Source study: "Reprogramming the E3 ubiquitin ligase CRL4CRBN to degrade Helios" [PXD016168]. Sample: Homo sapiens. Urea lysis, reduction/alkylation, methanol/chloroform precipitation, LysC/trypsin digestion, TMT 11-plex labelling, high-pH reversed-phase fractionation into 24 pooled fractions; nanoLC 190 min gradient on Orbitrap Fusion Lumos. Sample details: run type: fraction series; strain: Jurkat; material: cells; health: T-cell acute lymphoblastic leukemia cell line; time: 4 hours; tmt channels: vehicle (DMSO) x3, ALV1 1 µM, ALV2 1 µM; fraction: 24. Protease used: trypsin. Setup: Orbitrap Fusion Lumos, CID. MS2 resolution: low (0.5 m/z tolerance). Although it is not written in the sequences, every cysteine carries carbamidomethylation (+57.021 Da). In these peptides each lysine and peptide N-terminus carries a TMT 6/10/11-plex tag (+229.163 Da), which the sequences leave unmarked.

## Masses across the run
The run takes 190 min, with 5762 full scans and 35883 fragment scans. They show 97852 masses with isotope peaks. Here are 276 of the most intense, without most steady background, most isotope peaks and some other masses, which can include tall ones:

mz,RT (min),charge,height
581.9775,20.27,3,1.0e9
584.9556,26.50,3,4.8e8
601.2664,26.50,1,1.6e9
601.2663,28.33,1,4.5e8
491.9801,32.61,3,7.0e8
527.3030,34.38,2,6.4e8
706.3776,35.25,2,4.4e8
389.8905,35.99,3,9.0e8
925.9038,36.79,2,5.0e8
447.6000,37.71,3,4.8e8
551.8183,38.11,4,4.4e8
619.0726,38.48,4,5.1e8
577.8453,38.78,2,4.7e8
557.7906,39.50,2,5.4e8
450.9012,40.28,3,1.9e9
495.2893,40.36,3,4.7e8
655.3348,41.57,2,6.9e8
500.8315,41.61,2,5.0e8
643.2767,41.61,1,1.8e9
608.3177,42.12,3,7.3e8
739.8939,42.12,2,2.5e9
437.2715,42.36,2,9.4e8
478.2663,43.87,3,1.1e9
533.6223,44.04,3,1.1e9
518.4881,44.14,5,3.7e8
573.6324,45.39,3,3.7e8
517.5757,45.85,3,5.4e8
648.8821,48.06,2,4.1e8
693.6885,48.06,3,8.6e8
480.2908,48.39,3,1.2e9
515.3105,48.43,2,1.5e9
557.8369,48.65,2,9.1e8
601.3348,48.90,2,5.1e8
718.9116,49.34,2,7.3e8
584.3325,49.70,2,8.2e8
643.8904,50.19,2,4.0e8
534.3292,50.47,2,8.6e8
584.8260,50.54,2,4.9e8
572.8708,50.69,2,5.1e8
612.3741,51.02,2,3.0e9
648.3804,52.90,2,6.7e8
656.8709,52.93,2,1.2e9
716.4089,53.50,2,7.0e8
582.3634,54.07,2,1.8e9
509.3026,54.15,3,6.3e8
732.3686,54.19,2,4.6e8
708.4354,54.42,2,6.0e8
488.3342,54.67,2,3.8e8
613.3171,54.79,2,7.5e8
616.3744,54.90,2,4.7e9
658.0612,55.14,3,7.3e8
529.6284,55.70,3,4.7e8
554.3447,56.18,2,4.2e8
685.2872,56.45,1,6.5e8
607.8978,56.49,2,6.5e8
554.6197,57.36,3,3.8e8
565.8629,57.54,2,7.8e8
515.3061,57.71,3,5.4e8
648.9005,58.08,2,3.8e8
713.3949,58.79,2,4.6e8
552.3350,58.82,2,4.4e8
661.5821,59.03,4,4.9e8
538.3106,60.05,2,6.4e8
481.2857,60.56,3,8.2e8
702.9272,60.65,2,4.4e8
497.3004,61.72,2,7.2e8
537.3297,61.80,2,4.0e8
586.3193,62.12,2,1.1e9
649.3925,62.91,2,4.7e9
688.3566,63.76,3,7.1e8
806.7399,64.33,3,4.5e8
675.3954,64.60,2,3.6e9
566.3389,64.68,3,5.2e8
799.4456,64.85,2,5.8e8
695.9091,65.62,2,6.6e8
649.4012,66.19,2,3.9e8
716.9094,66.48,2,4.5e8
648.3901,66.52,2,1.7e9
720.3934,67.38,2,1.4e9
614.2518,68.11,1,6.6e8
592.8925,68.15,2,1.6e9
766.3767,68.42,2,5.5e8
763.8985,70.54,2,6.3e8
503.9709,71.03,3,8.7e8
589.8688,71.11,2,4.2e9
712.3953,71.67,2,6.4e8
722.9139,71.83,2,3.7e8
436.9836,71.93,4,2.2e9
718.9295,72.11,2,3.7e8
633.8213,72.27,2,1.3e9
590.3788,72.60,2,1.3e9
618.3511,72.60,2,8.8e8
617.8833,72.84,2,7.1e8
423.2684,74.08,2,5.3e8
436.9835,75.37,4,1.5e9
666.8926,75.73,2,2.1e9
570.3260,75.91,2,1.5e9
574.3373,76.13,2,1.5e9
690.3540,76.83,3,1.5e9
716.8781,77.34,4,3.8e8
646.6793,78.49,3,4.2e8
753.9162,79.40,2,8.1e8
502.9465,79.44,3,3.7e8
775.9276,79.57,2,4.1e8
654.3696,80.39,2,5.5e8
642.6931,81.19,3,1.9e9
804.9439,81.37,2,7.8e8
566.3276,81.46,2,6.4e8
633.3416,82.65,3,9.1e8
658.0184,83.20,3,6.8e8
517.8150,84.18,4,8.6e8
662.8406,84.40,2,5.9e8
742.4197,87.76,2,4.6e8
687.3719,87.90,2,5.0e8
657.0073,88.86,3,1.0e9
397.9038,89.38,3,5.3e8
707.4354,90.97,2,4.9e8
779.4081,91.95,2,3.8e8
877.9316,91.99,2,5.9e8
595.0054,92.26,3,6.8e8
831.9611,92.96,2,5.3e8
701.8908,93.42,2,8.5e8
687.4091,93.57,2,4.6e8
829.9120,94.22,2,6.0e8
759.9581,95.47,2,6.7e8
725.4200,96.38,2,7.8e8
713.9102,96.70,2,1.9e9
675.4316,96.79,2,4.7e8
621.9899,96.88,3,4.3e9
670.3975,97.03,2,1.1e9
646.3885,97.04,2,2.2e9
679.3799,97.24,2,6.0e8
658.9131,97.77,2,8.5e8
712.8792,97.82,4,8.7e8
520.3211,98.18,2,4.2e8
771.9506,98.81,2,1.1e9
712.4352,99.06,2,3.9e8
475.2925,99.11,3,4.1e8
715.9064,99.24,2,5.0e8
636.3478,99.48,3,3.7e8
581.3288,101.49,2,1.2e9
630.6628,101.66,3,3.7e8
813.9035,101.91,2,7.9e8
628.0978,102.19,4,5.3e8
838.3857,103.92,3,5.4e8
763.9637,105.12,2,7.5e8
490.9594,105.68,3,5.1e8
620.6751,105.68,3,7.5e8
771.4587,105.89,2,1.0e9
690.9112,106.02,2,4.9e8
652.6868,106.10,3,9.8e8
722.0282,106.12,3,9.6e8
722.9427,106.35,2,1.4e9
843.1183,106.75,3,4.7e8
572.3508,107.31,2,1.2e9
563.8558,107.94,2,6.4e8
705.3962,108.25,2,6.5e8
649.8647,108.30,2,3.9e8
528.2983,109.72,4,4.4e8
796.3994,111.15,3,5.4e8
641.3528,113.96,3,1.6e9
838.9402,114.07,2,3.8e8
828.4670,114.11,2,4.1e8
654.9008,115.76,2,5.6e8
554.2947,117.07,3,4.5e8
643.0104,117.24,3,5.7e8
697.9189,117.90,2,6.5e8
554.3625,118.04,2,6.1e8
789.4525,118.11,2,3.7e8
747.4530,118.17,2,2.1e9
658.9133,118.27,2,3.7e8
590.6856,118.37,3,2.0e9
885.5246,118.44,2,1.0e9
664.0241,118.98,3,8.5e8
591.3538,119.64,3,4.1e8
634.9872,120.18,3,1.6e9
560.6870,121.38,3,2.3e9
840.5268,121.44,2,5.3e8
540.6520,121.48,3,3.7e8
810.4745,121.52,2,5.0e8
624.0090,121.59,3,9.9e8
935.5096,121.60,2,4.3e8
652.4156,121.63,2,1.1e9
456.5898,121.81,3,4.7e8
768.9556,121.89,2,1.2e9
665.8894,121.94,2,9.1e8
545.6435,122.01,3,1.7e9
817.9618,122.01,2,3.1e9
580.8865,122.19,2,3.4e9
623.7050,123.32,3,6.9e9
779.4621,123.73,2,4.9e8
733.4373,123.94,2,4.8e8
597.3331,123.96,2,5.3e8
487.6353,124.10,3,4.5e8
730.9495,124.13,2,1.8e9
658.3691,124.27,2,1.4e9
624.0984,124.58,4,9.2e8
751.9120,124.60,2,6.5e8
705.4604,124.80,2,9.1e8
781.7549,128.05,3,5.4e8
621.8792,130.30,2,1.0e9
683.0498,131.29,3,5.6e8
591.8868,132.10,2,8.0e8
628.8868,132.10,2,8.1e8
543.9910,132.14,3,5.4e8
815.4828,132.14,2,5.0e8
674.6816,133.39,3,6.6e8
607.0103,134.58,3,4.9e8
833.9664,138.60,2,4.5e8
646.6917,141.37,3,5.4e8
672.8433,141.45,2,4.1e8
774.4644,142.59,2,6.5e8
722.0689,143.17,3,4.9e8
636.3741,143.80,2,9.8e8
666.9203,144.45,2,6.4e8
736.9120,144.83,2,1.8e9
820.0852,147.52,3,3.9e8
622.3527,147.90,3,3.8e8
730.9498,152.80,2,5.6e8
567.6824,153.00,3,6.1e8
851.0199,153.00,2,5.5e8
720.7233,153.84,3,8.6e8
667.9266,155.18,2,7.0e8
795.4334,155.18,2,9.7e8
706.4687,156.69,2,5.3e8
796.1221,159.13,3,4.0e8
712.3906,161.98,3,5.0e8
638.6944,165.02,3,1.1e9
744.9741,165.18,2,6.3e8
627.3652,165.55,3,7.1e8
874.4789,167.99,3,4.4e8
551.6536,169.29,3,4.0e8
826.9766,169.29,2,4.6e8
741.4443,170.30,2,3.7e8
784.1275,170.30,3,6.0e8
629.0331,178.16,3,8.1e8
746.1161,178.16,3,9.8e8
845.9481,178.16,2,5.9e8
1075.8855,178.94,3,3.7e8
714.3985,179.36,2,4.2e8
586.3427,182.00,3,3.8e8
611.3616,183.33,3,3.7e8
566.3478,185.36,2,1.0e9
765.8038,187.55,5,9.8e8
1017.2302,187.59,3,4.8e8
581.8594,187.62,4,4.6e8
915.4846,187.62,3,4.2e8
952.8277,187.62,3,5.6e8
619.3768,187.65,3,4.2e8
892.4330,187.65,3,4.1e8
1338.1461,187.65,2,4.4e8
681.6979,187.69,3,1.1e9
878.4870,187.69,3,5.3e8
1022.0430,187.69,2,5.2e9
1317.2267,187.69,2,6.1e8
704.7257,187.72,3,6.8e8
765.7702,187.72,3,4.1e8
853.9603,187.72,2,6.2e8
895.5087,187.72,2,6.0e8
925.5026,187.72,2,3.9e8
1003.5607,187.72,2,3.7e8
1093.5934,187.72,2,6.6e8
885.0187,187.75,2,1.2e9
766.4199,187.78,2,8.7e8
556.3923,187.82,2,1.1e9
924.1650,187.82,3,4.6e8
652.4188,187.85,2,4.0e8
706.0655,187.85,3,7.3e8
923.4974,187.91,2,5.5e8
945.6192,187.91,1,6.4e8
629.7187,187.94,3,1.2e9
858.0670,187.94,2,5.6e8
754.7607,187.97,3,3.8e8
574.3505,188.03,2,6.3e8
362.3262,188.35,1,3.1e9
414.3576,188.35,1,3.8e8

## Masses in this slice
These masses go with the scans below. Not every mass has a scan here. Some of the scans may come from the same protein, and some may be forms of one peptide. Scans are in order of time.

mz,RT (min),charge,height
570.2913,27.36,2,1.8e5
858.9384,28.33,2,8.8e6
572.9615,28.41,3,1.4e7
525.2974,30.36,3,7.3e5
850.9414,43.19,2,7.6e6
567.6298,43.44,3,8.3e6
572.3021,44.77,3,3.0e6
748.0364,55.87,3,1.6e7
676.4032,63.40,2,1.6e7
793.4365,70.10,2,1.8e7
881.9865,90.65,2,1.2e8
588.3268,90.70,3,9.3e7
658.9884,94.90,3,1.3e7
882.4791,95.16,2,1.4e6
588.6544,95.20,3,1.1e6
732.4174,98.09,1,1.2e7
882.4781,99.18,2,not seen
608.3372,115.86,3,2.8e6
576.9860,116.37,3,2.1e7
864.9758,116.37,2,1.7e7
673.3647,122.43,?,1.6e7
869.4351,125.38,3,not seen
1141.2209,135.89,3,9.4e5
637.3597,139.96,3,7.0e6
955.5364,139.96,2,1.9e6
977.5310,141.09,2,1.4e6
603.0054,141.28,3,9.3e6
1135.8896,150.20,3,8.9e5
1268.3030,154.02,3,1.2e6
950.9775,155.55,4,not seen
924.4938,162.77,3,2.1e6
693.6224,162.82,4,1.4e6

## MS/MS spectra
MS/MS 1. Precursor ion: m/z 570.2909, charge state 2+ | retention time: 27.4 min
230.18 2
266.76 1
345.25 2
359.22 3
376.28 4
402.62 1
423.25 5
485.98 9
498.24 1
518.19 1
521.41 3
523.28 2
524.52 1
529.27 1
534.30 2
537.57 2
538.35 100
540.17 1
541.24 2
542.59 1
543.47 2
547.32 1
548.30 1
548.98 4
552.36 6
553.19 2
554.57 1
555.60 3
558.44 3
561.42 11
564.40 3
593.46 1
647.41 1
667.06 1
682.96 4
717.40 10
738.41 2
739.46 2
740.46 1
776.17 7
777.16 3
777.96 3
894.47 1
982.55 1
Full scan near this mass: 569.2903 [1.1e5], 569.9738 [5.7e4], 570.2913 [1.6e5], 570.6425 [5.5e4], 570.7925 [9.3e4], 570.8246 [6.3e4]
Matched peaks: {"423.25": "y3", "521.41": "y4-NH3", "538.35": "y4", "561.42": "precursor-H2O(2+)", "717.40": "b4"}
Assignment: CVLDTM[Oxidation]R
Certainty: 60%
Alternatives: another sequence or form - 40%
Source protein: E3 ubiquitin-protein ligase HECTD1 (HECTD1, Q9ULT8), if the peptide is right

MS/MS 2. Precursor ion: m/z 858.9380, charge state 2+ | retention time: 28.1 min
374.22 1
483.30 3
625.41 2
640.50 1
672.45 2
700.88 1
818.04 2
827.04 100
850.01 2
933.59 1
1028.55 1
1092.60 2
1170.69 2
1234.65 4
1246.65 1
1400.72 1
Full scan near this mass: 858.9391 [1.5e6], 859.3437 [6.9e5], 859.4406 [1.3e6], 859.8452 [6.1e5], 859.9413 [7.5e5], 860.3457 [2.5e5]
Matched peaks: {"374.22": "b2", "483.30": "y5", "625.41": "b5", "933.59": "b9", "1092.60": "y12", "1234.65": "b12", "1246.65": "y14"}
Assignment: SGPPGPPGGPGM[Oxidation]PPGGR
Certainty: 90%
Source protein: Far upstream element-binding protein 2 (KHSRP, Q92945)

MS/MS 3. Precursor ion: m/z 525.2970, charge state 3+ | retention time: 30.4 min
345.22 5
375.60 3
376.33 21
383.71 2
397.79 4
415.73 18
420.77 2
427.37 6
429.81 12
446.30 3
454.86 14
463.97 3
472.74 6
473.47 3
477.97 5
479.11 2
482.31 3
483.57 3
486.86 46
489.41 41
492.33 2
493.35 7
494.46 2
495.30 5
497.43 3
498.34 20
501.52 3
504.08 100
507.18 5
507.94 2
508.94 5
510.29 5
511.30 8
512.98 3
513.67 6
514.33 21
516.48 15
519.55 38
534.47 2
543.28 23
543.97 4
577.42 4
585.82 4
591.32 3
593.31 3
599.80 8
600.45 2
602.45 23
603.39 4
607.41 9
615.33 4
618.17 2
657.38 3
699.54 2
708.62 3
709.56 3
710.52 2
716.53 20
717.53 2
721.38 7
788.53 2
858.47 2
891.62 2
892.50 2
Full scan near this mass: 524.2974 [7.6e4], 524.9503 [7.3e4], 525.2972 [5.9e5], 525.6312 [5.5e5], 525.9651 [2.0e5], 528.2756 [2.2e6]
Matched peaks: {"345.22": "b1", "376.33": "y1", "429.81": "b5(2+)", "446.30": "b2", "486.86": "b6(2+)", "489.41": "y2", "519.55": "precursor-H2O(3+)", "543.28": "b7(2+)", "593.31": "b3", "602.45": "y3", "603.39": "y3 13C", "716.53": "y4", "717.53": "y4 13C", "721.38": "b4", "858.47": "b5"}
Assignment: DTM[Oxidation]QHNLIK
Certainty: 99%
Source protein: Breast cancer type 1 susceptibility protein (BRCA1, P38398)

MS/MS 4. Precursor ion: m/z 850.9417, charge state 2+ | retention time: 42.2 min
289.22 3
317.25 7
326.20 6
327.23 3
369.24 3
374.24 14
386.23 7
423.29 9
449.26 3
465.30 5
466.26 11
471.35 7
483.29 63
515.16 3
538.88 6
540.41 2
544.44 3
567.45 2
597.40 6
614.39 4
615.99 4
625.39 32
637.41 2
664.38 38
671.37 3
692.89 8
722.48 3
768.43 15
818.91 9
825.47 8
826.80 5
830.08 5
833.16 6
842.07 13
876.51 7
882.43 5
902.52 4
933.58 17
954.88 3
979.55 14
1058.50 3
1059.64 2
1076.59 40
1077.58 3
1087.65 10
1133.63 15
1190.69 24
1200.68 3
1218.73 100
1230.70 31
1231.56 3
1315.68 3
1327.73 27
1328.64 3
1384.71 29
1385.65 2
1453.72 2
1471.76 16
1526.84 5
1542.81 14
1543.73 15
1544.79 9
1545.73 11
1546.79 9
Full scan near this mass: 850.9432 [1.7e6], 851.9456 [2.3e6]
Relative to scan 2, the neutral mass is about 15.99 Da lighter. The peaks in common include that scan's b2, b5, b9 and y5. Shifted by that mass: scan 2's b12 to 1218.73, y12 to 1076.59, y14 to 1230.70.
Matched peaks: {"317.25": "b1", "369.24": "y4-NH3", "374.24": "b2", "386.23": "y4", "465.30": "y5-H2O", "466.26": "y5-NH3", "471.35": "b3", "483.29": "y5", "538.88": "y12(2+)", "540.41": "a4", "567.45": "y13(2+)", "614.39": "y6", "615.99": "y14(2+)", "625.39": "b5", "664.38": "y15(2+)", "671.37": "y7", "692.89": "y16(2+)", "722.48": "b6", "768.43": "y8", "825.47": "y9", "842.07": "precursor-H2O(2+)", "876.51": "b8", "882.43": "y10", "933.58": "b9", "979.55": "y11", "1076.59": "y12", "1077.58": "y12 13C", "1087.65": "b11", "1133.63": "y13", "1190.69": "a12", "1200.68": "b12-H2O", "1218.73": "b12", "1230.70": "y14", "1231.56": "y14 13C", "1315.68": "b13", "1327.73": "y15", "1328.64": "y15 13C", "1384.71": "y16", "1385.65": "y16 13C", "1526.84": "b16"}
Assignment: SGPPGPPGGPGMPPGGR
Certainty: 99%
Source protein: Far upstream element-binding protein 2 (KHSRP, Q92945)

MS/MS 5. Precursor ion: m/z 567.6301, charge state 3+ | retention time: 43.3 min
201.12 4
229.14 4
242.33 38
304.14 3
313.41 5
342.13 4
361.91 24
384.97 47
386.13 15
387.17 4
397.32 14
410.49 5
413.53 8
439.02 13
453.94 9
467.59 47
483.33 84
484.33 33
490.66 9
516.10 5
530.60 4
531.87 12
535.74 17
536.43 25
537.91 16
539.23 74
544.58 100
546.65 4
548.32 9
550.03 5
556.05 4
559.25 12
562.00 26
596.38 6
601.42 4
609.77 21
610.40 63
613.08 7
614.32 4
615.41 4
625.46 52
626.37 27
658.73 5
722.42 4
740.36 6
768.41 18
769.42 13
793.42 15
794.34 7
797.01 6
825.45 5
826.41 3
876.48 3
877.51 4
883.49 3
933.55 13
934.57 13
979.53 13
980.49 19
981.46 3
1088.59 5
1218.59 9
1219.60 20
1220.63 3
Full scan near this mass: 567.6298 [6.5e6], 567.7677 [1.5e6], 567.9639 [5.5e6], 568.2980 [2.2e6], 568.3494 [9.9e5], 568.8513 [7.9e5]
The same neutral mass as scan 4, in a different charge state. Shared peaks include scan 4's b8, b9, b12, y5, y8, y9, y11 and y12(2+).
Matched peaks: {"242.33": "y5(2+)", "361.91": "b6(2+)", "384.97": "y8(2+)", "413.53": "y9(2+)", "439.02": "b8(2+)", "467.59": "b9(2+)", "483.33": "y5", "484.33": "y5 13C", "490.66": "y11(2+)", "539.23": "y12(2+)", "544.58": "b11(2+)", "562.00": "precursor-H2O(3+)", "596.38": "y6-H2O", "609.77": "b12(2+)", "625.46": "b5", "626.37": "b5 13C", "722.42": "b6", "768.41": "y8", "825.45": "y9", "826.41": "y9 13C", "876.48": "b8", "933.55": "b9", "979.53": "y11", "1218.59": "b12"}
Assignment: SGPPGPPGGPGMPPGGR
Certainty: 99%
Source protein: Far upstream element-binding protein 2 (KHSRP, Q92945)

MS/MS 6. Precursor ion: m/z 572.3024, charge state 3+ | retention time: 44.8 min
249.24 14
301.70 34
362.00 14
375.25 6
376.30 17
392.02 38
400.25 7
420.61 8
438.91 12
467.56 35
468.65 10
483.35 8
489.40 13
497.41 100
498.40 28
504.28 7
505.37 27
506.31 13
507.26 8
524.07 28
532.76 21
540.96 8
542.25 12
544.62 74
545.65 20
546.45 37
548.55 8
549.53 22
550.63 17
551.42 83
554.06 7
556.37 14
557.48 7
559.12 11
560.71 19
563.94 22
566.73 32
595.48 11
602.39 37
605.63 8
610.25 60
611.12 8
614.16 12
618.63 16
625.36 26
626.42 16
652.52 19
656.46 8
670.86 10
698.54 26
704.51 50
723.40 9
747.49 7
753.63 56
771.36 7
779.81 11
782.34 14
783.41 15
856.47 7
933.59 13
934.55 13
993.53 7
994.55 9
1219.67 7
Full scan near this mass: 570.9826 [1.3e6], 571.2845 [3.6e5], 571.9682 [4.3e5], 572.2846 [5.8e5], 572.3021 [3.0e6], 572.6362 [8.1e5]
Matched peaks: {"249.24": "y5(2+)", "392.02": "y8(2+)", "400.25": "y4", "420.61": "y9(2+)", "438.91": "b8(2+)", "467.56": "b9(2+)", "497.41": "y5 or y11(2+)", "544.62": "b11(2+)", "566.73": "precursor-H2O(3+)", "610.25": "b12(2+) or y6-H2O", "625.36": "b5", "782.34": "y8", "933.59": "b9", "993.53": "y11"}
Assignment: SGPPGPPGGPGMPPGGR[Methyl]
Certainty: 35%
Alternatives: another sequence or form - 65%
Source protein: Far upstream element-binding protein 2 (KHSRP, Q92945), if the peptide is right

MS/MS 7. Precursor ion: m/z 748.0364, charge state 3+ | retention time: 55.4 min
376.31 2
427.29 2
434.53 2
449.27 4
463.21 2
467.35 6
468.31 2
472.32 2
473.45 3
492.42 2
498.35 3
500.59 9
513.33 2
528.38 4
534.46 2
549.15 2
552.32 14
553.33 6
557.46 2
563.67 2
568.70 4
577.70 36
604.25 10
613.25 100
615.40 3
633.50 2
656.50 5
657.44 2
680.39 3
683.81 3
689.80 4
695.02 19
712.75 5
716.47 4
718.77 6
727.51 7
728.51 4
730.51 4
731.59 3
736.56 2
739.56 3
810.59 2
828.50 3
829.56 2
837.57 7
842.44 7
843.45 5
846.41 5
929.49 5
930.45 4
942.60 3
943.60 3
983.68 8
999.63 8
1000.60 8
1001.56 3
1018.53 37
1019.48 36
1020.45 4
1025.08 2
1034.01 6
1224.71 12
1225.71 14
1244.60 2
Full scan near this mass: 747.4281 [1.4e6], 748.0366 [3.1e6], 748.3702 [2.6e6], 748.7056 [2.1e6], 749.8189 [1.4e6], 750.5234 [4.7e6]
Matched peaks: {"500.59": "b9(2+)", "552.32": "y5", "553.33": "y5 13C", "557.46": "b3", "577.70": "b11(2+)", "613.25": "b12(2+)", "656.50": "b4", "657.44": "b4 13C", "680.39": "y6", "727.51": "b5", "728.51": "b5 13C", "810.59": "b6-H2O", "828.50": "b6", "829.56": "b6 13C", "942.60": "b8", "999.63": "b9", "1000.60": "y10-H2O", "1018.53": "y10", "1224.71": "b12", "1225.71": "y13-H2O"}
Assignment: QAQVATGGGPGAPPGSQPDYSA
Certainty: 90%
Source protein: Far upstream element-binding protein 2 (KHSRP, Q92945)

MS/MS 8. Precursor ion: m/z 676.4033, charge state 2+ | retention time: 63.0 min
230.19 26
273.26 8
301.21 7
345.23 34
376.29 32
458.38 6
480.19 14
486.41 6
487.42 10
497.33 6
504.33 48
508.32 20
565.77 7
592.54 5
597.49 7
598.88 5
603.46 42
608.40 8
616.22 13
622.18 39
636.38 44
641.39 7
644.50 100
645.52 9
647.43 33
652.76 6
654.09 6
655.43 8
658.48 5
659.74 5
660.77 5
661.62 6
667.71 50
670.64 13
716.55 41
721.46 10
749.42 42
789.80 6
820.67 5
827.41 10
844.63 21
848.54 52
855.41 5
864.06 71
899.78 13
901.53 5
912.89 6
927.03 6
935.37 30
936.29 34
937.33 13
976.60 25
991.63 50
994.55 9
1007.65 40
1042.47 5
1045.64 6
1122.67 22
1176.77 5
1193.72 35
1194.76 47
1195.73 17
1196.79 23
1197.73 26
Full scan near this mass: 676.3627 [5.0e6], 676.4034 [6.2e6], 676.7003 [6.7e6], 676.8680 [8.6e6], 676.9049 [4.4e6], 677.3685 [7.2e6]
Matched peaks: {"345.23": "b1", "376.29": "y1", "480.19": "a2", "486.41": "y2-H2O", "487.42": "y2-NH3", "504.33": "y2 or y6(2+)", "508.32": "b2", "603.46": "y3", "608.40": "a3", "636.38": "b3", "667.71": "precursor-H2O(2+)", "716.55": "y4", "721.46": "a4", "749.42": "b4", "844.63": "y5", "848.54": "b5", "976.60": "b6", "1007.65": "y6"}
Assignment: DYQLVQK
Certainty: 99%
Source protein: Zinc finger ZZ-type and EF-hand domain-containing protein 1 (ZZEF1, O43149)

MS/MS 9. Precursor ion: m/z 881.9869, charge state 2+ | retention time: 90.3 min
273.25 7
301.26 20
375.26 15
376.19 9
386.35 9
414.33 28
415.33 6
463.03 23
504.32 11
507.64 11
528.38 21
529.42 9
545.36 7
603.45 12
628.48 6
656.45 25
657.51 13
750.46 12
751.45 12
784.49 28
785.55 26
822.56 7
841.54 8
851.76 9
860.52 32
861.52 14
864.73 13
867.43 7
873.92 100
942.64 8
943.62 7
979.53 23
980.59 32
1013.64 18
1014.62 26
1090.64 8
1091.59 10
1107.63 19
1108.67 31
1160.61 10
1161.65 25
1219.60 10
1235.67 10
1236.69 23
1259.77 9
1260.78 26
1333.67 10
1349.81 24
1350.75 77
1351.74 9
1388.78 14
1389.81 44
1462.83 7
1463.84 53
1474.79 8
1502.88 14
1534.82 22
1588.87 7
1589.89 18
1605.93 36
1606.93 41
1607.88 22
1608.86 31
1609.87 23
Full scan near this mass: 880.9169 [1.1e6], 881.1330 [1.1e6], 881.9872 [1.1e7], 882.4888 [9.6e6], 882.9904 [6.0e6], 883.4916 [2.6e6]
Matched peaks: {"273.25": "a1", "301.26": "b1", "375.26": "y3", "386.35": "a2", "414.33": "b2", "415.33": "b2 13C", "504.32": "y4", "528.38": "b3", "529.42": "b3 13C", "545.36": "y10-H2O(2+)", "603.45": "y5", "628.48": "a4", "656.45": "b4", "657.51": "b4 13C", "750.46": "y6", "784.49": "b5", "860.52": "y8-H2O", "867.43": "b6-H2O", "873.92": "precursor-NH3(2+)", "942.64": "b7", "979.53": "y9", "1013.64": "b8", "1090.64": "y10-NH3", "1107.63": "y10", "1160.61": "b9", "1235.67": "y11", "1259.77": "b10", "1349.81": "y12", "1388.78": "b11", "1462.83": "y13", "1588.87": "b13"}
Assignment: AINQQTGAFVEISR
Certainty: 99%
Source protein: Far upstream element-binding protein 2 (KHSRP, Q92945)

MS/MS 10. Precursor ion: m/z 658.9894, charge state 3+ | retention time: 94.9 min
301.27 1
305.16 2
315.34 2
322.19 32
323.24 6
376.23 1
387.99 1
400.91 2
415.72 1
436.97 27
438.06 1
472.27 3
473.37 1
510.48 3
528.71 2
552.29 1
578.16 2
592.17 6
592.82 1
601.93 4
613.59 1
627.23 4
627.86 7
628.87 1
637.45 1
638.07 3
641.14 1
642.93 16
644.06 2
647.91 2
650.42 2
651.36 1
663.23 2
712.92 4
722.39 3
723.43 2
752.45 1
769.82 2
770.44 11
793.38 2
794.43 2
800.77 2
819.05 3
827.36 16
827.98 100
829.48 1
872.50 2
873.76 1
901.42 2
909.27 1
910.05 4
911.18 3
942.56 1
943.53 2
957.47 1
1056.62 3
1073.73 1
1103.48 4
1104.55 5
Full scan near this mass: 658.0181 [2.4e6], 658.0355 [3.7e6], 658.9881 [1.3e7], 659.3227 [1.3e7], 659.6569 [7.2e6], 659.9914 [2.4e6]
Matched peaks: {"322.19": "y2", "436.97": "b5(2+)", "472.27": "a2", "510.48": "b6(2+)", "627.23": "b8(2+)", "722.39": "y6", "769.82": "b11(2+)", "793.38": "y7", "827.36": "b12(2+)", "872.50": "b5", "901.42": "b13(2+)", "1103.48": "y9"}
Assignment: RNEQDFYAAVDDFR
Certainty: 99%
Source protein: Protein ECT2 (ECT2, Q9H8V3)

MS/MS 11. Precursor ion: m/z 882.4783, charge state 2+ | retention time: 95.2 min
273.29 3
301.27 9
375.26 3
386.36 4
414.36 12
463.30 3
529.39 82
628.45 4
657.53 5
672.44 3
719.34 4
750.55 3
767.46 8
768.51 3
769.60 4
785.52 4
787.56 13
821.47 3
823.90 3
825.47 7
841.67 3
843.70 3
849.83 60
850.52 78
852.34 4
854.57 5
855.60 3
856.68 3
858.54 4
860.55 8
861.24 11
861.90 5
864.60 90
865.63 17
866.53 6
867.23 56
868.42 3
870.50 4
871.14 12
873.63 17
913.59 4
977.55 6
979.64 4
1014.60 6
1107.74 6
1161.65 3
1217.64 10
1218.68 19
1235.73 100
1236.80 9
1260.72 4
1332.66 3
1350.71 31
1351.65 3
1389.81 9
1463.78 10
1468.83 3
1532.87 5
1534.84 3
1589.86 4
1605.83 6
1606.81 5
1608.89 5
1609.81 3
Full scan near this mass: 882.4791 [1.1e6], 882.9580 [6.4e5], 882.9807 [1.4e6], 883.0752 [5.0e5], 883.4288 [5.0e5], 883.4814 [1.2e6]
Relative to scan 9, this peptide measures about 0.98 Da heavier. The peaks in common include that scan's b1, b2, y3, y6, y9, y10 and y11.
Matched peaks: {"273.29": "a1", "301.27": "b1", "375.26": "y3", "386.36": "a2", "414.36": "b2", "529.39": "b3", "657.53": "b4", "750.55": "y6", "767.46": "b5-H2O", "785.52": "b5", "821.47": "y7", "858.54": "a6", "860.55": "y8-H2O", "873.63": "precursor-H2O(2+)", "979.64": "y9", "1014.60": "b8", "1107.74": "y10", "1161.65": "b9", "1217.64": "y11-H2O", "1218.68": "y11-NH3", "1235.73": "y11", "1236.80": "y11 13C", "1260.72": "b10", "1332.66": "y12-H2O", "1350.71": "y12", "1351.65": "y12 13C", "1389.81": "b11", "1463.78": "y13", "1589.86": "b13"}
Assignment: AIN[Deamidated]QQTGAFVEISR
Certainty: 99%
Source protein: Far upstream element-binding protein 2 (KHSRP, Q92945)

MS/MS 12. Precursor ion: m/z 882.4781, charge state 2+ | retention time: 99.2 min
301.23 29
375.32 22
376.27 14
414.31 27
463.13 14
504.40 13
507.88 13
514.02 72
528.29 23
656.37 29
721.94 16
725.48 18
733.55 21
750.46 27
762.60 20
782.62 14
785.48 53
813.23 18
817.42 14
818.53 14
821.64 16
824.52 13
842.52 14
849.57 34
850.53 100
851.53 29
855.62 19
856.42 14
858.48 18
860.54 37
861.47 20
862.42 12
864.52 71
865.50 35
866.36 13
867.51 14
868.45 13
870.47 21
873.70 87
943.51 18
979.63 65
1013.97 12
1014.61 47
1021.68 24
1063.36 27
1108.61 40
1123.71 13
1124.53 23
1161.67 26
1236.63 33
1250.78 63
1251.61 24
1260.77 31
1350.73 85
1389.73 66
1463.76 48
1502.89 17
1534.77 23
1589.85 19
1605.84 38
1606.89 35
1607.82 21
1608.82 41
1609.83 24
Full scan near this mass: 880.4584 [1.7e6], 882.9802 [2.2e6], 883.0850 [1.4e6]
The same precursor as scan 11, but 4 min later. A modification may sit on another residue here, which would move the fragments between the two sites. The peaks in common include scan 11's b11, b13, y3, y6, y7, y9, y12 and y13.
Matched peaks: {"301.23": "b1", "375.32": "y3", "414.31": "b2", "504.40": "y4", "528.29": "b3", "656.37": "b4", "750.46": "y6", "785.48": "b5", "821.64": "y7", "858.48": "a6", "873.70": "precursor-H2O(2+)", "943.51": "b7", "979.63": "y9", "1014.61": "b8", "1108.61": "y10", "1161.67": "b9", "1236.63": "y11", "1260.77": "b10", "1350.73": "y12", "1389.73": "b11", "1463.76": "y13", "1502.89": "b12", "1589.85": "b13"}
Assignment: AINQQ[Deamidated]TGAFVEISR
Certainty: 99%
Source protein: Far upstream element-binding protein 2 (KHSRP, Q92945)

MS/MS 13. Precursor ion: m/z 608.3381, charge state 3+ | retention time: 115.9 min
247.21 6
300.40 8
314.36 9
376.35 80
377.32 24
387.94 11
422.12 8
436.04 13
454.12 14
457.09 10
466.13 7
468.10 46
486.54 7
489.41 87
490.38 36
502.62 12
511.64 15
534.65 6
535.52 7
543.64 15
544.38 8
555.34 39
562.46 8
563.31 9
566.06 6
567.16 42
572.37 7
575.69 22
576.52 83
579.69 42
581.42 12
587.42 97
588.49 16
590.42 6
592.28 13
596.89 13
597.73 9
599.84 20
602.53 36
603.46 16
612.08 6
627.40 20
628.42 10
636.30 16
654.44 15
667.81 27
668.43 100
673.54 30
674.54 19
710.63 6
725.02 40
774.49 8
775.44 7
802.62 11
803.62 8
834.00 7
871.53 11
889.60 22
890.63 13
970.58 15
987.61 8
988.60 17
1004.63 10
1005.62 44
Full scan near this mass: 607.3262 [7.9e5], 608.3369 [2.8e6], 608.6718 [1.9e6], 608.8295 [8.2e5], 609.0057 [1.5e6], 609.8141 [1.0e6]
Matched peaks: {"314.36": "b3(2+)", "376.35": "y1", "387.94": "b4(2+)", "468.10": "b5(2+)", "489.41": "y2", "511.64": "b6(2+)", "575.69": "b7(2+)", "602.53": "y3", "603.46": "y3 13C", "627.40": "b3", "628.42": "b3 13C", "667.81": "b9(2+) or y9(2+)", "673.54": "y4", "774.49": "b4", "802.62": "y5", "889.60": "y6", "890.63": "y6 13C"}
Assignment: M[Oxidation]IHFCSEALLK
Certainty: 99%
Source protein: E3 ubiquitin-protein ligase HECTD1 (HECTD1, Q9ULT8)

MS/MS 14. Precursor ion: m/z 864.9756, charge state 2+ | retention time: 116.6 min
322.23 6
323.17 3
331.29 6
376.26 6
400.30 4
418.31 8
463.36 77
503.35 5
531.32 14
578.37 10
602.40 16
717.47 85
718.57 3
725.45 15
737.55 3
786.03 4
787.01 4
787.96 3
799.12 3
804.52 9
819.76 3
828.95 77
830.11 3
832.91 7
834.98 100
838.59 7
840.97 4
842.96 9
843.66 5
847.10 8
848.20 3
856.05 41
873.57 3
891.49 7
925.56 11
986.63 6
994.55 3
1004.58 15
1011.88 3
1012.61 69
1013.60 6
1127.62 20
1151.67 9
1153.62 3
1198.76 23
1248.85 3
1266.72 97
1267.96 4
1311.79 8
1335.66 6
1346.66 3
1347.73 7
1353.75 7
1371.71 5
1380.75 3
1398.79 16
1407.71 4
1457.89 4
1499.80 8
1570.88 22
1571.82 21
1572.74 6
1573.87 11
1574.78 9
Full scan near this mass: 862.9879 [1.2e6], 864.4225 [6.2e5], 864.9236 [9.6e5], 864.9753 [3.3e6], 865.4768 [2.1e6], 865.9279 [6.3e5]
Matched peaks: {"331.29": "b1", "376.26": "y1", "400.30": "b2-H2O", "418.31": "b2", "463.36": "y2", "503.35": "a3", "531.32": "b3", "578.37": "y3", "602.40": "b4", "717.47": "b5", "718.57": "b5 13C", "725.45": "y4", "804.52": "b6", "838.59": "y5", "856.05": "precursor-H2O(2+)", "873.57": "b7-H2O", "891.49": "b7", "925.56": "y6", "986.63": "b8-H2O", "994.55": "y7-H2O", "1004.58": "b8", "1012.61": "y7", "1013.60": "y7 13C", "1127.62": "y8", "1151.67": "b9", "1198.76": "y9", "1266.72": "b10", "1311.79": "y10", "1335.66": "b11-H2O", "1353.75": "b11", "1380.75": "y11-H2O", "1398.79": "y11"}
Assignment: TSLADSSIFDSK
Certainty: 99%
Source protein: Protein ECT2 (ECT2, Q9H8V3)

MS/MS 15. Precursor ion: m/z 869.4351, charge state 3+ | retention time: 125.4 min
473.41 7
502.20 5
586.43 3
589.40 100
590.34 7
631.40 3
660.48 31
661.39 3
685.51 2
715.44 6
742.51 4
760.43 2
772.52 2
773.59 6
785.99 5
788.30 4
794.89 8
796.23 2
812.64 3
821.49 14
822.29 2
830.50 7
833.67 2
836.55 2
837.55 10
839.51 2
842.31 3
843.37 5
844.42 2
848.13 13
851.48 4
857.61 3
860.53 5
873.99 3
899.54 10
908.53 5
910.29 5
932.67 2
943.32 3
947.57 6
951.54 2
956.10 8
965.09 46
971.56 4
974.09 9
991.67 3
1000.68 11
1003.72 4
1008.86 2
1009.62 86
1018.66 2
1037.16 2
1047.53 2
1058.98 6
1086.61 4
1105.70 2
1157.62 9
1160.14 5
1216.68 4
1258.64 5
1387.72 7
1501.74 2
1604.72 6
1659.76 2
Matched peaks: {"473.41": "b2", "586.43": "b3", "589.40": "y5", "590.34": "y5 13C", "660.48": "y6", "661.39": "y6 13C", "685.51": "b11-H2O(2+)", "715.44": "b4", "742.51": "b12-H2O(2+)", "772.52": "b5", "773.59": "y7", "785.99": "b13-H2O(2+)", "794.89": "b13(2+)", "821.49": "b14-H2O(2+)", "830.50": "b14(2+)", "860.53": "y8", "908.53": "b16-H2O(2+)", "947.57": "y9", "965.09": "b17-H2O(2+)", "971.56": "b7", "974.09": "b17(2+)", "1000.68": "b18-H2O(2+) or y10-H2O", "1009.62": "b18(2+)", "1018.66": "y10", "1086.61": "b8", "1105.70": "y11", "1157.62": "b9", "1160.14": "b21(2+)", "1216.68": "b22(2+)", "1258.64": "b10", "1387.72": "b11", "1501.74": "b12", "1659.76": "b14"}
Assignment: ENIEGAQDATENSASSLAPGFIR
Certainty: 99%
Source protein: Tyrosine-protein kinase ABL2 (ABL2, P42684)

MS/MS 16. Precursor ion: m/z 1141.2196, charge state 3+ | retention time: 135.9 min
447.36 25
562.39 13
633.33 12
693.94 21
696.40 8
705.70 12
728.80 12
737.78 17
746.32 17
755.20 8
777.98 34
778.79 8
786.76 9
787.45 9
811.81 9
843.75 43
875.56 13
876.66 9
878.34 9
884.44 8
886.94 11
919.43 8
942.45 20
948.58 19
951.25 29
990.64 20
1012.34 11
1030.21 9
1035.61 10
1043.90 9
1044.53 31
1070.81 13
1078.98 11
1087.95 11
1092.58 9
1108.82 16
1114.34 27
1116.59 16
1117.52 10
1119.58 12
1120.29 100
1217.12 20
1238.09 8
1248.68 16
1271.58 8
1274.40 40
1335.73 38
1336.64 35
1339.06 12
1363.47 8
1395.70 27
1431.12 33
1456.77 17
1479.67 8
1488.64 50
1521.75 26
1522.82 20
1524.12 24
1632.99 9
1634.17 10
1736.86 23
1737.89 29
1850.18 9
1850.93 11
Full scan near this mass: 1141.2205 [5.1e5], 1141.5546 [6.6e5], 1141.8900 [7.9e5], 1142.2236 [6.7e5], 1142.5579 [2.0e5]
Matched peaks: {"447.36": "y2", "562.39": "y3", "633.33": "y4", "693.94": "b10(2+)", "843.75": "b13(2+)", "875.56": "y6", "876.66": "y6 13C", "886.94": "b14(2+)", "948.58": "b6", "951.25": "b15(2+)", "990.64": "y7", "1087.95": "b17(2+)", "1116.59": "b8-H2O", "1117.52": "b8-H2O 13C", "1119.58": "y8", "1238.09": "y20(2+)", "1248.68": "y9", "1271.58": "b9", "1274.40": "b20(2+)", "1335.73": "y10", "1336.64": "y10 13C", "1339.06": "b21(2+)", "1431.12": "b23(2+)", "1456.77": "b11-NH3", "1488.64": "b24(2+)", "1521.75": "y11", "1522.82": "y11 13C", "1524.12": "b25(2+)", "1736.86": "y13", "1737.89": "y13 13C"}
Assignment: M[Oxidation]SQENISVHDSVISQWSEEDELADAK
Certainty: 99%
Source protein: Zinc finger ZZ-type and EF-hand domain-containing protein 1 (ZZEF1, O43149)

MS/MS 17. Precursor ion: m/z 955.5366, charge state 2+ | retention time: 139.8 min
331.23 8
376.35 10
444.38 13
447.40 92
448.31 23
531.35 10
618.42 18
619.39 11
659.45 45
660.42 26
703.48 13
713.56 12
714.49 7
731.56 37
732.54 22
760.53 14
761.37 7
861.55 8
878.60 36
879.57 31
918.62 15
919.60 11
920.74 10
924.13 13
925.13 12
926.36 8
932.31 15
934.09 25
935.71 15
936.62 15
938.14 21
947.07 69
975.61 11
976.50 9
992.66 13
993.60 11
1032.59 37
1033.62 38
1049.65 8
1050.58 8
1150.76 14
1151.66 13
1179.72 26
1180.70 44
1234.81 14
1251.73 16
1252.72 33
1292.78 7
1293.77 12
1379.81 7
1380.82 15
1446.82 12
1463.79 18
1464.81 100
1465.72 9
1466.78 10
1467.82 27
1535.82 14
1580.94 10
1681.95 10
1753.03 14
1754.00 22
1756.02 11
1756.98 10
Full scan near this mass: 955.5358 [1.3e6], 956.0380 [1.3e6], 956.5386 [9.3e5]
Matched peaks: {"331.23": "b1", "376.35": "y1", "444.38": "b2", "447.40": "y2", "448.31": "y2 13C", "531.35": "b3", "618.42": "b4", "659.45": "y4", "703.48": "a5", "713.56": "b5-H2O", "731.56": "b5", "732.54": "b5 13C", "760.53": "y5", "761.37": "y5 13C", "861.55": "y6", "878.60": "b6", "918.62": "y7", "919.60": "y7 13C", "935.71": "b7", "975.61": "y8", "992.66": "b8", "1032.59": "y9", "1049.65": "b9", "1150.76": "b10", "1151.66": "b10 13C", "1179.72": "y10", "1251.73": "b11", "1292.78": "y11", "1379.81": "y12", "1463.79": "b13", "1466.78": "y13"}
Assignment: TISSLFGGGTTPDAK
Certainty: 99%
Source protein: Hypoxia up-regulated protein 1 (HYOU1, Q9Y4L1)

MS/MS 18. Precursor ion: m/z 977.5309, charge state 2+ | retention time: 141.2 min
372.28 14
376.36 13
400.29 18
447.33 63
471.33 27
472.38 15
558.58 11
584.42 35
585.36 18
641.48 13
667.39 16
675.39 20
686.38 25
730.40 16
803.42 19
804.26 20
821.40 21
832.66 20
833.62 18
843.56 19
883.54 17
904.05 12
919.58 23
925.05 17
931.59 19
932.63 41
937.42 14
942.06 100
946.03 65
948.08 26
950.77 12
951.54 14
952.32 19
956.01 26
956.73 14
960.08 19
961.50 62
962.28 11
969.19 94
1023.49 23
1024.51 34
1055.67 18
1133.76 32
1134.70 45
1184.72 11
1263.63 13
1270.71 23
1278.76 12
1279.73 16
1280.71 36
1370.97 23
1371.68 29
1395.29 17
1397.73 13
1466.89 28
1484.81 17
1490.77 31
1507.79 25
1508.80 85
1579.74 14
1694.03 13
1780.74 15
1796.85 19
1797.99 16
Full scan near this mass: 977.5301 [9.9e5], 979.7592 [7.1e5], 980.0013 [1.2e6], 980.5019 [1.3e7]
Matched peaks: nothing assigned
Assignment: unidentified

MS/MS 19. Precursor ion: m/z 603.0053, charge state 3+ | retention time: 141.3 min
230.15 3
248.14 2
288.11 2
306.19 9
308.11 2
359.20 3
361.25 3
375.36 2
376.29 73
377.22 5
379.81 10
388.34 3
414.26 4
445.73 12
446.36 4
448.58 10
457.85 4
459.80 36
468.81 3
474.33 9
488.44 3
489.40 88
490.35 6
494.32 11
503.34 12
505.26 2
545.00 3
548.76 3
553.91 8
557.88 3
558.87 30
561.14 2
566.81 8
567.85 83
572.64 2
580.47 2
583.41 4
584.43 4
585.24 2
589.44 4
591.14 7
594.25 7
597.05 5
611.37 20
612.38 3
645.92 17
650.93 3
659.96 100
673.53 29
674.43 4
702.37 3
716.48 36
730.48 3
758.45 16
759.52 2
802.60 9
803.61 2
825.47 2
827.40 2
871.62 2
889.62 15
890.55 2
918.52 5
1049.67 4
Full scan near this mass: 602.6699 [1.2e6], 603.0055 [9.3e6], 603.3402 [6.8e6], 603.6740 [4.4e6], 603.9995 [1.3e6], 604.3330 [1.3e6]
Relative to scan 13, this peptide measures about 16.00 Da lighter. The peaks in common include scan 13's y1, y2, y4, y5 and y6. Shifted by that mass, divided by the ion's charge: that scan's b3 to 611.37, b3(2+) to 306.19, b4 to 758.45, b4(2+) to 379.81, b5(2+) to 459.80.
Matched peaks: {"306.19": "b3(2+)", "361.25": "b1", "376.29": "y1", "377.22": "y1 13C", "379.81": "b4(2+)", "445.73": "y6(2+) or y9(3+)", "446.36": "a2", "459.80": "b5(2+)", "474.33": "b2", "489.40": "y2", "490.35": "y2 13C", "494.32": "b6-H2O(2+)", "503.34": "b6(2+)", "558.87": "b7-H2O(2+)", "567.85": "b7(2+)", "583.41": "a3", "611.37": "b3", "612.38": "b3 13C", "650.93": "b9-H2O(2+)", "659.96": "b9(2+)", "673.53": "y4", "674.43": "y4 13C", "716.48": "b10(2+)", "730.48": "a4", "758.45": "b4", "759.52": "b4 13C", "802.60": "y5", "803.61": "y5 13C", "889.62": "y6", "890.55": "y6 13C", "918.52": "b5", "1049.67": "y7"}
Assignment: MIHFCSEALLK
Certainty: 99%
Source protein: E3 ubiquitin-protein ligase HECTD1 (HECTD1, Q9ULT8)

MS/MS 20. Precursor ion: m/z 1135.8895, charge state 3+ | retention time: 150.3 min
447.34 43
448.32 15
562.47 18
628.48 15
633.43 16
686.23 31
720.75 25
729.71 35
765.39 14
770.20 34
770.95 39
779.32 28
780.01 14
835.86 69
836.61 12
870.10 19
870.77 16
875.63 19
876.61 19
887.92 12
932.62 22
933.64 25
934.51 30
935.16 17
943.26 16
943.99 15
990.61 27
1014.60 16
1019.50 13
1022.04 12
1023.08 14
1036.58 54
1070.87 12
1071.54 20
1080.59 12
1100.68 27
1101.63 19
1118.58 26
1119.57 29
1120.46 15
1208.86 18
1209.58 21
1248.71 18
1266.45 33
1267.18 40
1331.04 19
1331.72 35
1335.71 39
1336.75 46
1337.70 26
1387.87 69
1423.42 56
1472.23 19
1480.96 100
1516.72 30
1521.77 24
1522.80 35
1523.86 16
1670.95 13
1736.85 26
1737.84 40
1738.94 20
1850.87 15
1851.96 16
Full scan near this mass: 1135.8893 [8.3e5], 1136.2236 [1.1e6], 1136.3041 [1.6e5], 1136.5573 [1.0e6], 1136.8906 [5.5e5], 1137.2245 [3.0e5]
Relative to scan 16, the neutral mass is about 15.99 Da lighter. Shared peaks include that scan's y4, y6, y7, y8, y9, y10, y11 and y13. Moved by the same mass, divided by the ion's charge: scan 16's b6 to 932.62, b10(2+) to 686.23, b13(2+) to 835.86, b15(2+) to 943.26, b20(2+) to 1266.45.
Matched peaks: {"447.34": "y2", "562.47": "y3", "628.48": "b9(2+)", "633.43": "y4", "686.23": "b10(2+)", "729.71": "b11(2+)", "835.86": "b13(2+)", "870.10": "b14-H2O(2+)", "875.63": "y6", "932.62": "b6", "943.26": "b15(2+)", "990.61": "y7", "1019.50": "b7", "1100.68": "b8-H2O", "1118.58": "b8", "1119.57": "y8", "1120.46": "y8 13C", "1208.86": "b19(2+)", "1248.71": "y9", "1266.45": "b20(2+)", "1331.04": "b21(2+)", "1335.71": "y10", "1521.77": "y11", "1736.85": "y13"}
Assignment: MSQENISVHDSVISQWSEEDELADAK
Certainty: 99%
Source protein: Zinc finger ZZ-type and EF-hand domain-containing protein 1 (ZZEF1, O43149)

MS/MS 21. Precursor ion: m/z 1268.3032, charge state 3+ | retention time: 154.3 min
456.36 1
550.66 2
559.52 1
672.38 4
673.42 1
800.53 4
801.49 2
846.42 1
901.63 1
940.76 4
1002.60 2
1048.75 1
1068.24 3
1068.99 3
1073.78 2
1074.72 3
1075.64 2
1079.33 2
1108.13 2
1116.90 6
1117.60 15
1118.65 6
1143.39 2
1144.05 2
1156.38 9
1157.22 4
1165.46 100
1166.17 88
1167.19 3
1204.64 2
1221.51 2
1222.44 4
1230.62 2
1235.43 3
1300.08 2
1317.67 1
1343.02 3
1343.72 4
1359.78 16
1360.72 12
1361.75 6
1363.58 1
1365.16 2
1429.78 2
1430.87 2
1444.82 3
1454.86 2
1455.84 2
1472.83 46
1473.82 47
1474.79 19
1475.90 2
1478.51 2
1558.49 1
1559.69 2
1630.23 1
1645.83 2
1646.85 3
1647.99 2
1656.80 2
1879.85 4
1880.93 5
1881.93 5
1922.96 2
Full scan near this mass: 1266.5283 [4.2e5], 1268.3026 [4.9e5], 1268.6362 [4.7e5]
Matched peaks: {"672.38": "b4", "673.42": "b4 13C", "800.53": "b5", "801.49": "b5 13C", "846.42": "y7", "940.76": "y16(2+)", "1002.60": "b7", "1068.24": "y19(2+)", "1074.72": "y9", "1075.64": "y9 13C", "1117.60": "b8", "1118.65": "b8 13C", "1156.38": "y21-H2O(2+)", "1165.46": "y21(2+)", "1230.62": "b9", "1359.78": "b10", "1360.72": "b10 13C", "1429.78": "y12", "1444.82": "a11", "1454.86": "b11-H2O", "1455.84": "b11-NH3", "1472.83": "b11", "1473.82": "b11 13C", "1645.83": "y14", "1879.85": "y16", "1880.93": "y16 13C"}
Assignment: TNVQQTTDLEIPPPGTPHSELLEEVECTPSPR with an M+2 precursor
Certainty: 99%
Source protein: E3 ubiquitin-protein ligase HECTD1 (HECTD1, Q9ULT8)

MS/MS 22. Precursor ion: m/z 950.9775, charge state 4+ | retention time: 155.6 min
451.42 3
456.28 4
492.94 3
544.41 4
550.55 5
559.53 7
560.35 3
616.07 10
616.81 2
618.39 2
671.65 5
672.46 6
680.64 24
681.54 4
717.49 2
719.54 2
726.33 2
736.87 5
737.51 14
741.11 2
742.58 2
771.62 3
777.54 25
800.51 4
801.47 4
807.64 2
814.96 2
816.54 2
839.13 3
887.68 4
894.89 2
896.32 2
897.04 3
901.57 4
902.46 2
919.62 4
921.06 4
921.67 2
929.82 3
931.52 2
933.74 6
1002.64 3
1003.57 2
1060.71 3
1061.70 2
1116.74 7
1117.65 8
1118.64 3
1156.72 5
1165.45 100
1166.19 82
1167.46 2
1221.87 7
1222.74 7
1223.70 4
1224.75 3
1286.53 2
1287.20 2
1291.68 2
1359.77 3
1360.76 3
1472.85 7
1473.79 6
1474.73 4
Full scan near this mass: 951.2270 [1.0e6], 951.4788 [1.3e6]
Matched peaks: {"456.28": "y4", "544.41": "b3", "616.07": "b9(2+)", "672.46": "b4", "680.64": "b10(2+)", "717.49": "y6", "777.54": "y21(3+)", "800.51": "b5", "901.57": "b6", "902.46": "b6 13C", "1002.64": "b7", "1003.57": "b7 13C", "1116.74": "y20(2+)", "1117.65": "b8", "1118.64": "b8 13C", "1165.45": "y21(2+)", "1359.77": "b10", "1360.76": "b10 13C", "1472.85": "b11", "1473.79": "b11 13C"}
Assignment: TNVQQTTDLEIPPPGTPHSELLEEVECTPSPR
Certainty: 90%
Source protein: E3 ubiquitin-protein ligase HECTD1 (HECTD1, Q9ULT8)

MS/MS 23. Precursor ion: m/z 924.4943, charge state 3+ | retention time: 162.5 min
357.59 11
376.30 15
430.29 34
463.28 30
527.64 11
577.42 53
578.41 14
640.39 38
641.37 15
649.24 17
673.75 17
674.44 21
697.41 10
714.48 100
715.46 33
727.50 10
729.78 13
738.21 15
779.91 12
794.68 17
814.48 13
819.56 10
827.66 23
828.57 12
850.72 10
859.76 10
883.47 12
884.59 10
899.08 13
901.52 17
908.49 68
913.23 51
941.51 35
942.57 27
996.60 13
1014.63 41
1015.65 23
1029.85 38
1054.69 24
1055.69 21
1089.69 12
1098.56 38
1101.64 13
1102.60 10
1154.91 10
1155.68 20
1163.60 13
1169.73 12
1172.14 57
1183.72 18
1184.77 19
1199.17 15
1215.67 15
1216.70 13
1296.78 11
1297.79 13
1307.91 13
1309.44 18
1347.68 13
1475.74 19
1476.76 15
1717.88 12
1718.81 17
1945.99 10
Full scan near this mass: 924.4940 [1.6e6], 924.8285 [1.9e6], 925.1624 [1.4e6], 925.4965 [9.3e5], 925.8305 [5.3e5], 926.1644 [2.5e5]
Matched peaks: {"376.30": "y1", "430.29": "b2", "463.28": "y2", "577.42": "y3", "578.41": "y3 13C", "640.39": "b4", "641.37": "b4 13C", "673.75": "b11(2+)", "697.41": "y4-NH3", "714.48": "y4", "715.46": "y4 13C", "727.50": "b5", "814.48": "b6", "827.66": "y5 or y12-NH3(2+)", "850.72": "b14-H2O(2+)", "859.76": "b14(2+)", "883.47": "b7-H2O", "901.52": "b7", "941.51": "y6", "942.57": "y6 13C", "996.60": "b8-H2O", "1014.63": "b8", "1015.65": "b8 13C", "1029.85": "b17(2+)", "1054.69": "y7", "1098.56": "b18(2+)", "1101.64": "b9", "1102.60": "b9 13C", "1183.72": "y8", "1215.67": "b10", "1216.70": "b10 13C", "1296.78": "y9", "1475.74": "b12", "1476.76": "b12 13C", "1717.88": "b14"}
Assignment: AEPISSSISNMELELNIHNSK
Certainty: 99%
Source protein: Breast cancer type 1 susceptibility protein (BRCA1, P38398)

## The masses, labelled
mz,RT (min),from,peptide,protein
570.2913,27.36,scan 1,CVLDTM[Oxidation]R (uncertain),"HECTD1, if the peptide is right"
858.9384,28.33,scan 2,SGPPGPPGGPGM[Oxidation]PPGGR,KHSRP
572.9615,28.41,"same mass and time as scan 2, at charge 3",SGPPGPPGGPGM[Oxidation]PPGGR,KHSRP
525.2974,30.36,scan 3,DTM[Oxidation]QHNLIK,BRCA1
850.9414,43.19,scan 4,SGPPGPPGGPGMPPGGR,KHSRP
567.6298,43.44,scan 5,SGPPGPPGGPGMPPGGR,KHSRP
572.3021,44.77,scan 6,SGPPGPPGGPGMPPGGR[Methyl] (only a guess),"KHSRP, if the peptide is right"
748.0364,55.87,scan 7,QAQVATGGGPGAPPGSQPDYSA,KHSRP
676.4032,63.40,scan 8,DYQLVQK,ZZEF1
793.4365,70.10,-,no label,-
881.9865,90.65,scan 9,AINQQTGAFVEISR,KHSRP
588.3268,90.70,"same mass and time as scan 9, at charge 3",AINQQTGAFVEISR,KHSRP
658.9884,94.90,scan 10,RNEQDFYAAVDDFR,ECT2
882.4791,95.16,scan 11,AIN[Deamidated]QQTGAFVEISR,KHSRP
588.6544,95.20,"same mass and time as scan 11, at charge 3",AIN[Deamidated]QQTGAFVEISR,KHSRP
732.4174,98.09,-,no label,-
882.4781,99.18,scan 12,AINQQ[Deamidated]TGAFVEISR,KHSRP
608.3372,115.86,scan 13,M[Oxidation]IHFCSEALLK,HECTD1
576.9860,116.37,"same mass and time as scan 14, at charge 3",TSLADSSIFDSK,ECT2
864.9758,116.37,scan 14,TSLADSSIFDSK,ECT2
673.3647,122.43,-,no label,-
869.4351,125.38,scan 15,ENIEGAQDATENSASSLAPGFIR,ABL2
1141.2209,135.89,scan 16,M[Oxidation]SQENISVHDSVISQWSEEDELADAK,ZZEF1
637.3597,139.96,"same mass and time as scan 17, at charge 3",TISSLFGGGTTPDAK,HYOU1
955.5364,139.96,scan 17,TISSLFGGGTTPDAK,HYOU1
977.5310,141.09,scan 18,no label,-
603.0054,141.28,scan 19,MIHFCSEALLK,HECTD1
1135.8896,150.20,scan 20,MSQENISVHDSVISQWSEEDELADAK,ZZEF1
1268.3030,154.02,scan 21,TNVQQTTDLEIPPPGTPHSELLEEVECTPSPR with an M+2 precursor,HECTD1
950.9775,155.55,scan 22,TNVQQTTDLEIPPPGTPHSELLEEVECTPSPR,HECTD1
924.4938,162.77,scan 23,AEPISSSISNMELELNIHNSK,BRCA1
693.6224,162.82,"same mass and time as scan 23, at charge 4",AEPISSSISNMELELNIHNSK,BRCA1

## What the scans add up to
- Scans 2, 4, 5, 7, 9, 11 and 12: 3 peptides of Far upstream element-binding protein 2 (KHSRP, Q92945). These scans cover residues 395-411, 449-462 and 655-676 of its 711 residues. Scan 6 may belong here too.
- Scans 3 and 23: 2 peptides of Breast cancer type 1 susceptibility protein (BRCA1, P38398). These scans cover residues 584-604 and 1398-1406 of its 1863 residues.
- Scans 8, 16 and 20: 2 peptides of Zinc finger ZZ-type and EF-hand domain-containing protein 1 (ZZEF1, O43149). These scans cover residues 1709-1734 and 2300-2306 of its 2961 residues.
- Scans 10 and 14: 2 peptides of Protein ECT2 (ECT2, Q9H8V3). These scans cover residues 14-25 and 250-263 of its 914 residues.
- Scans 13, 19, 21 and 22: 2 peptides of E3 ubiquitin-protein ligase HECTD1 (HECTD1, Q9ULT8). These scans cover residues 551-561 and 1785-1816 of its 2610 residues. Scan 1 may belong here too.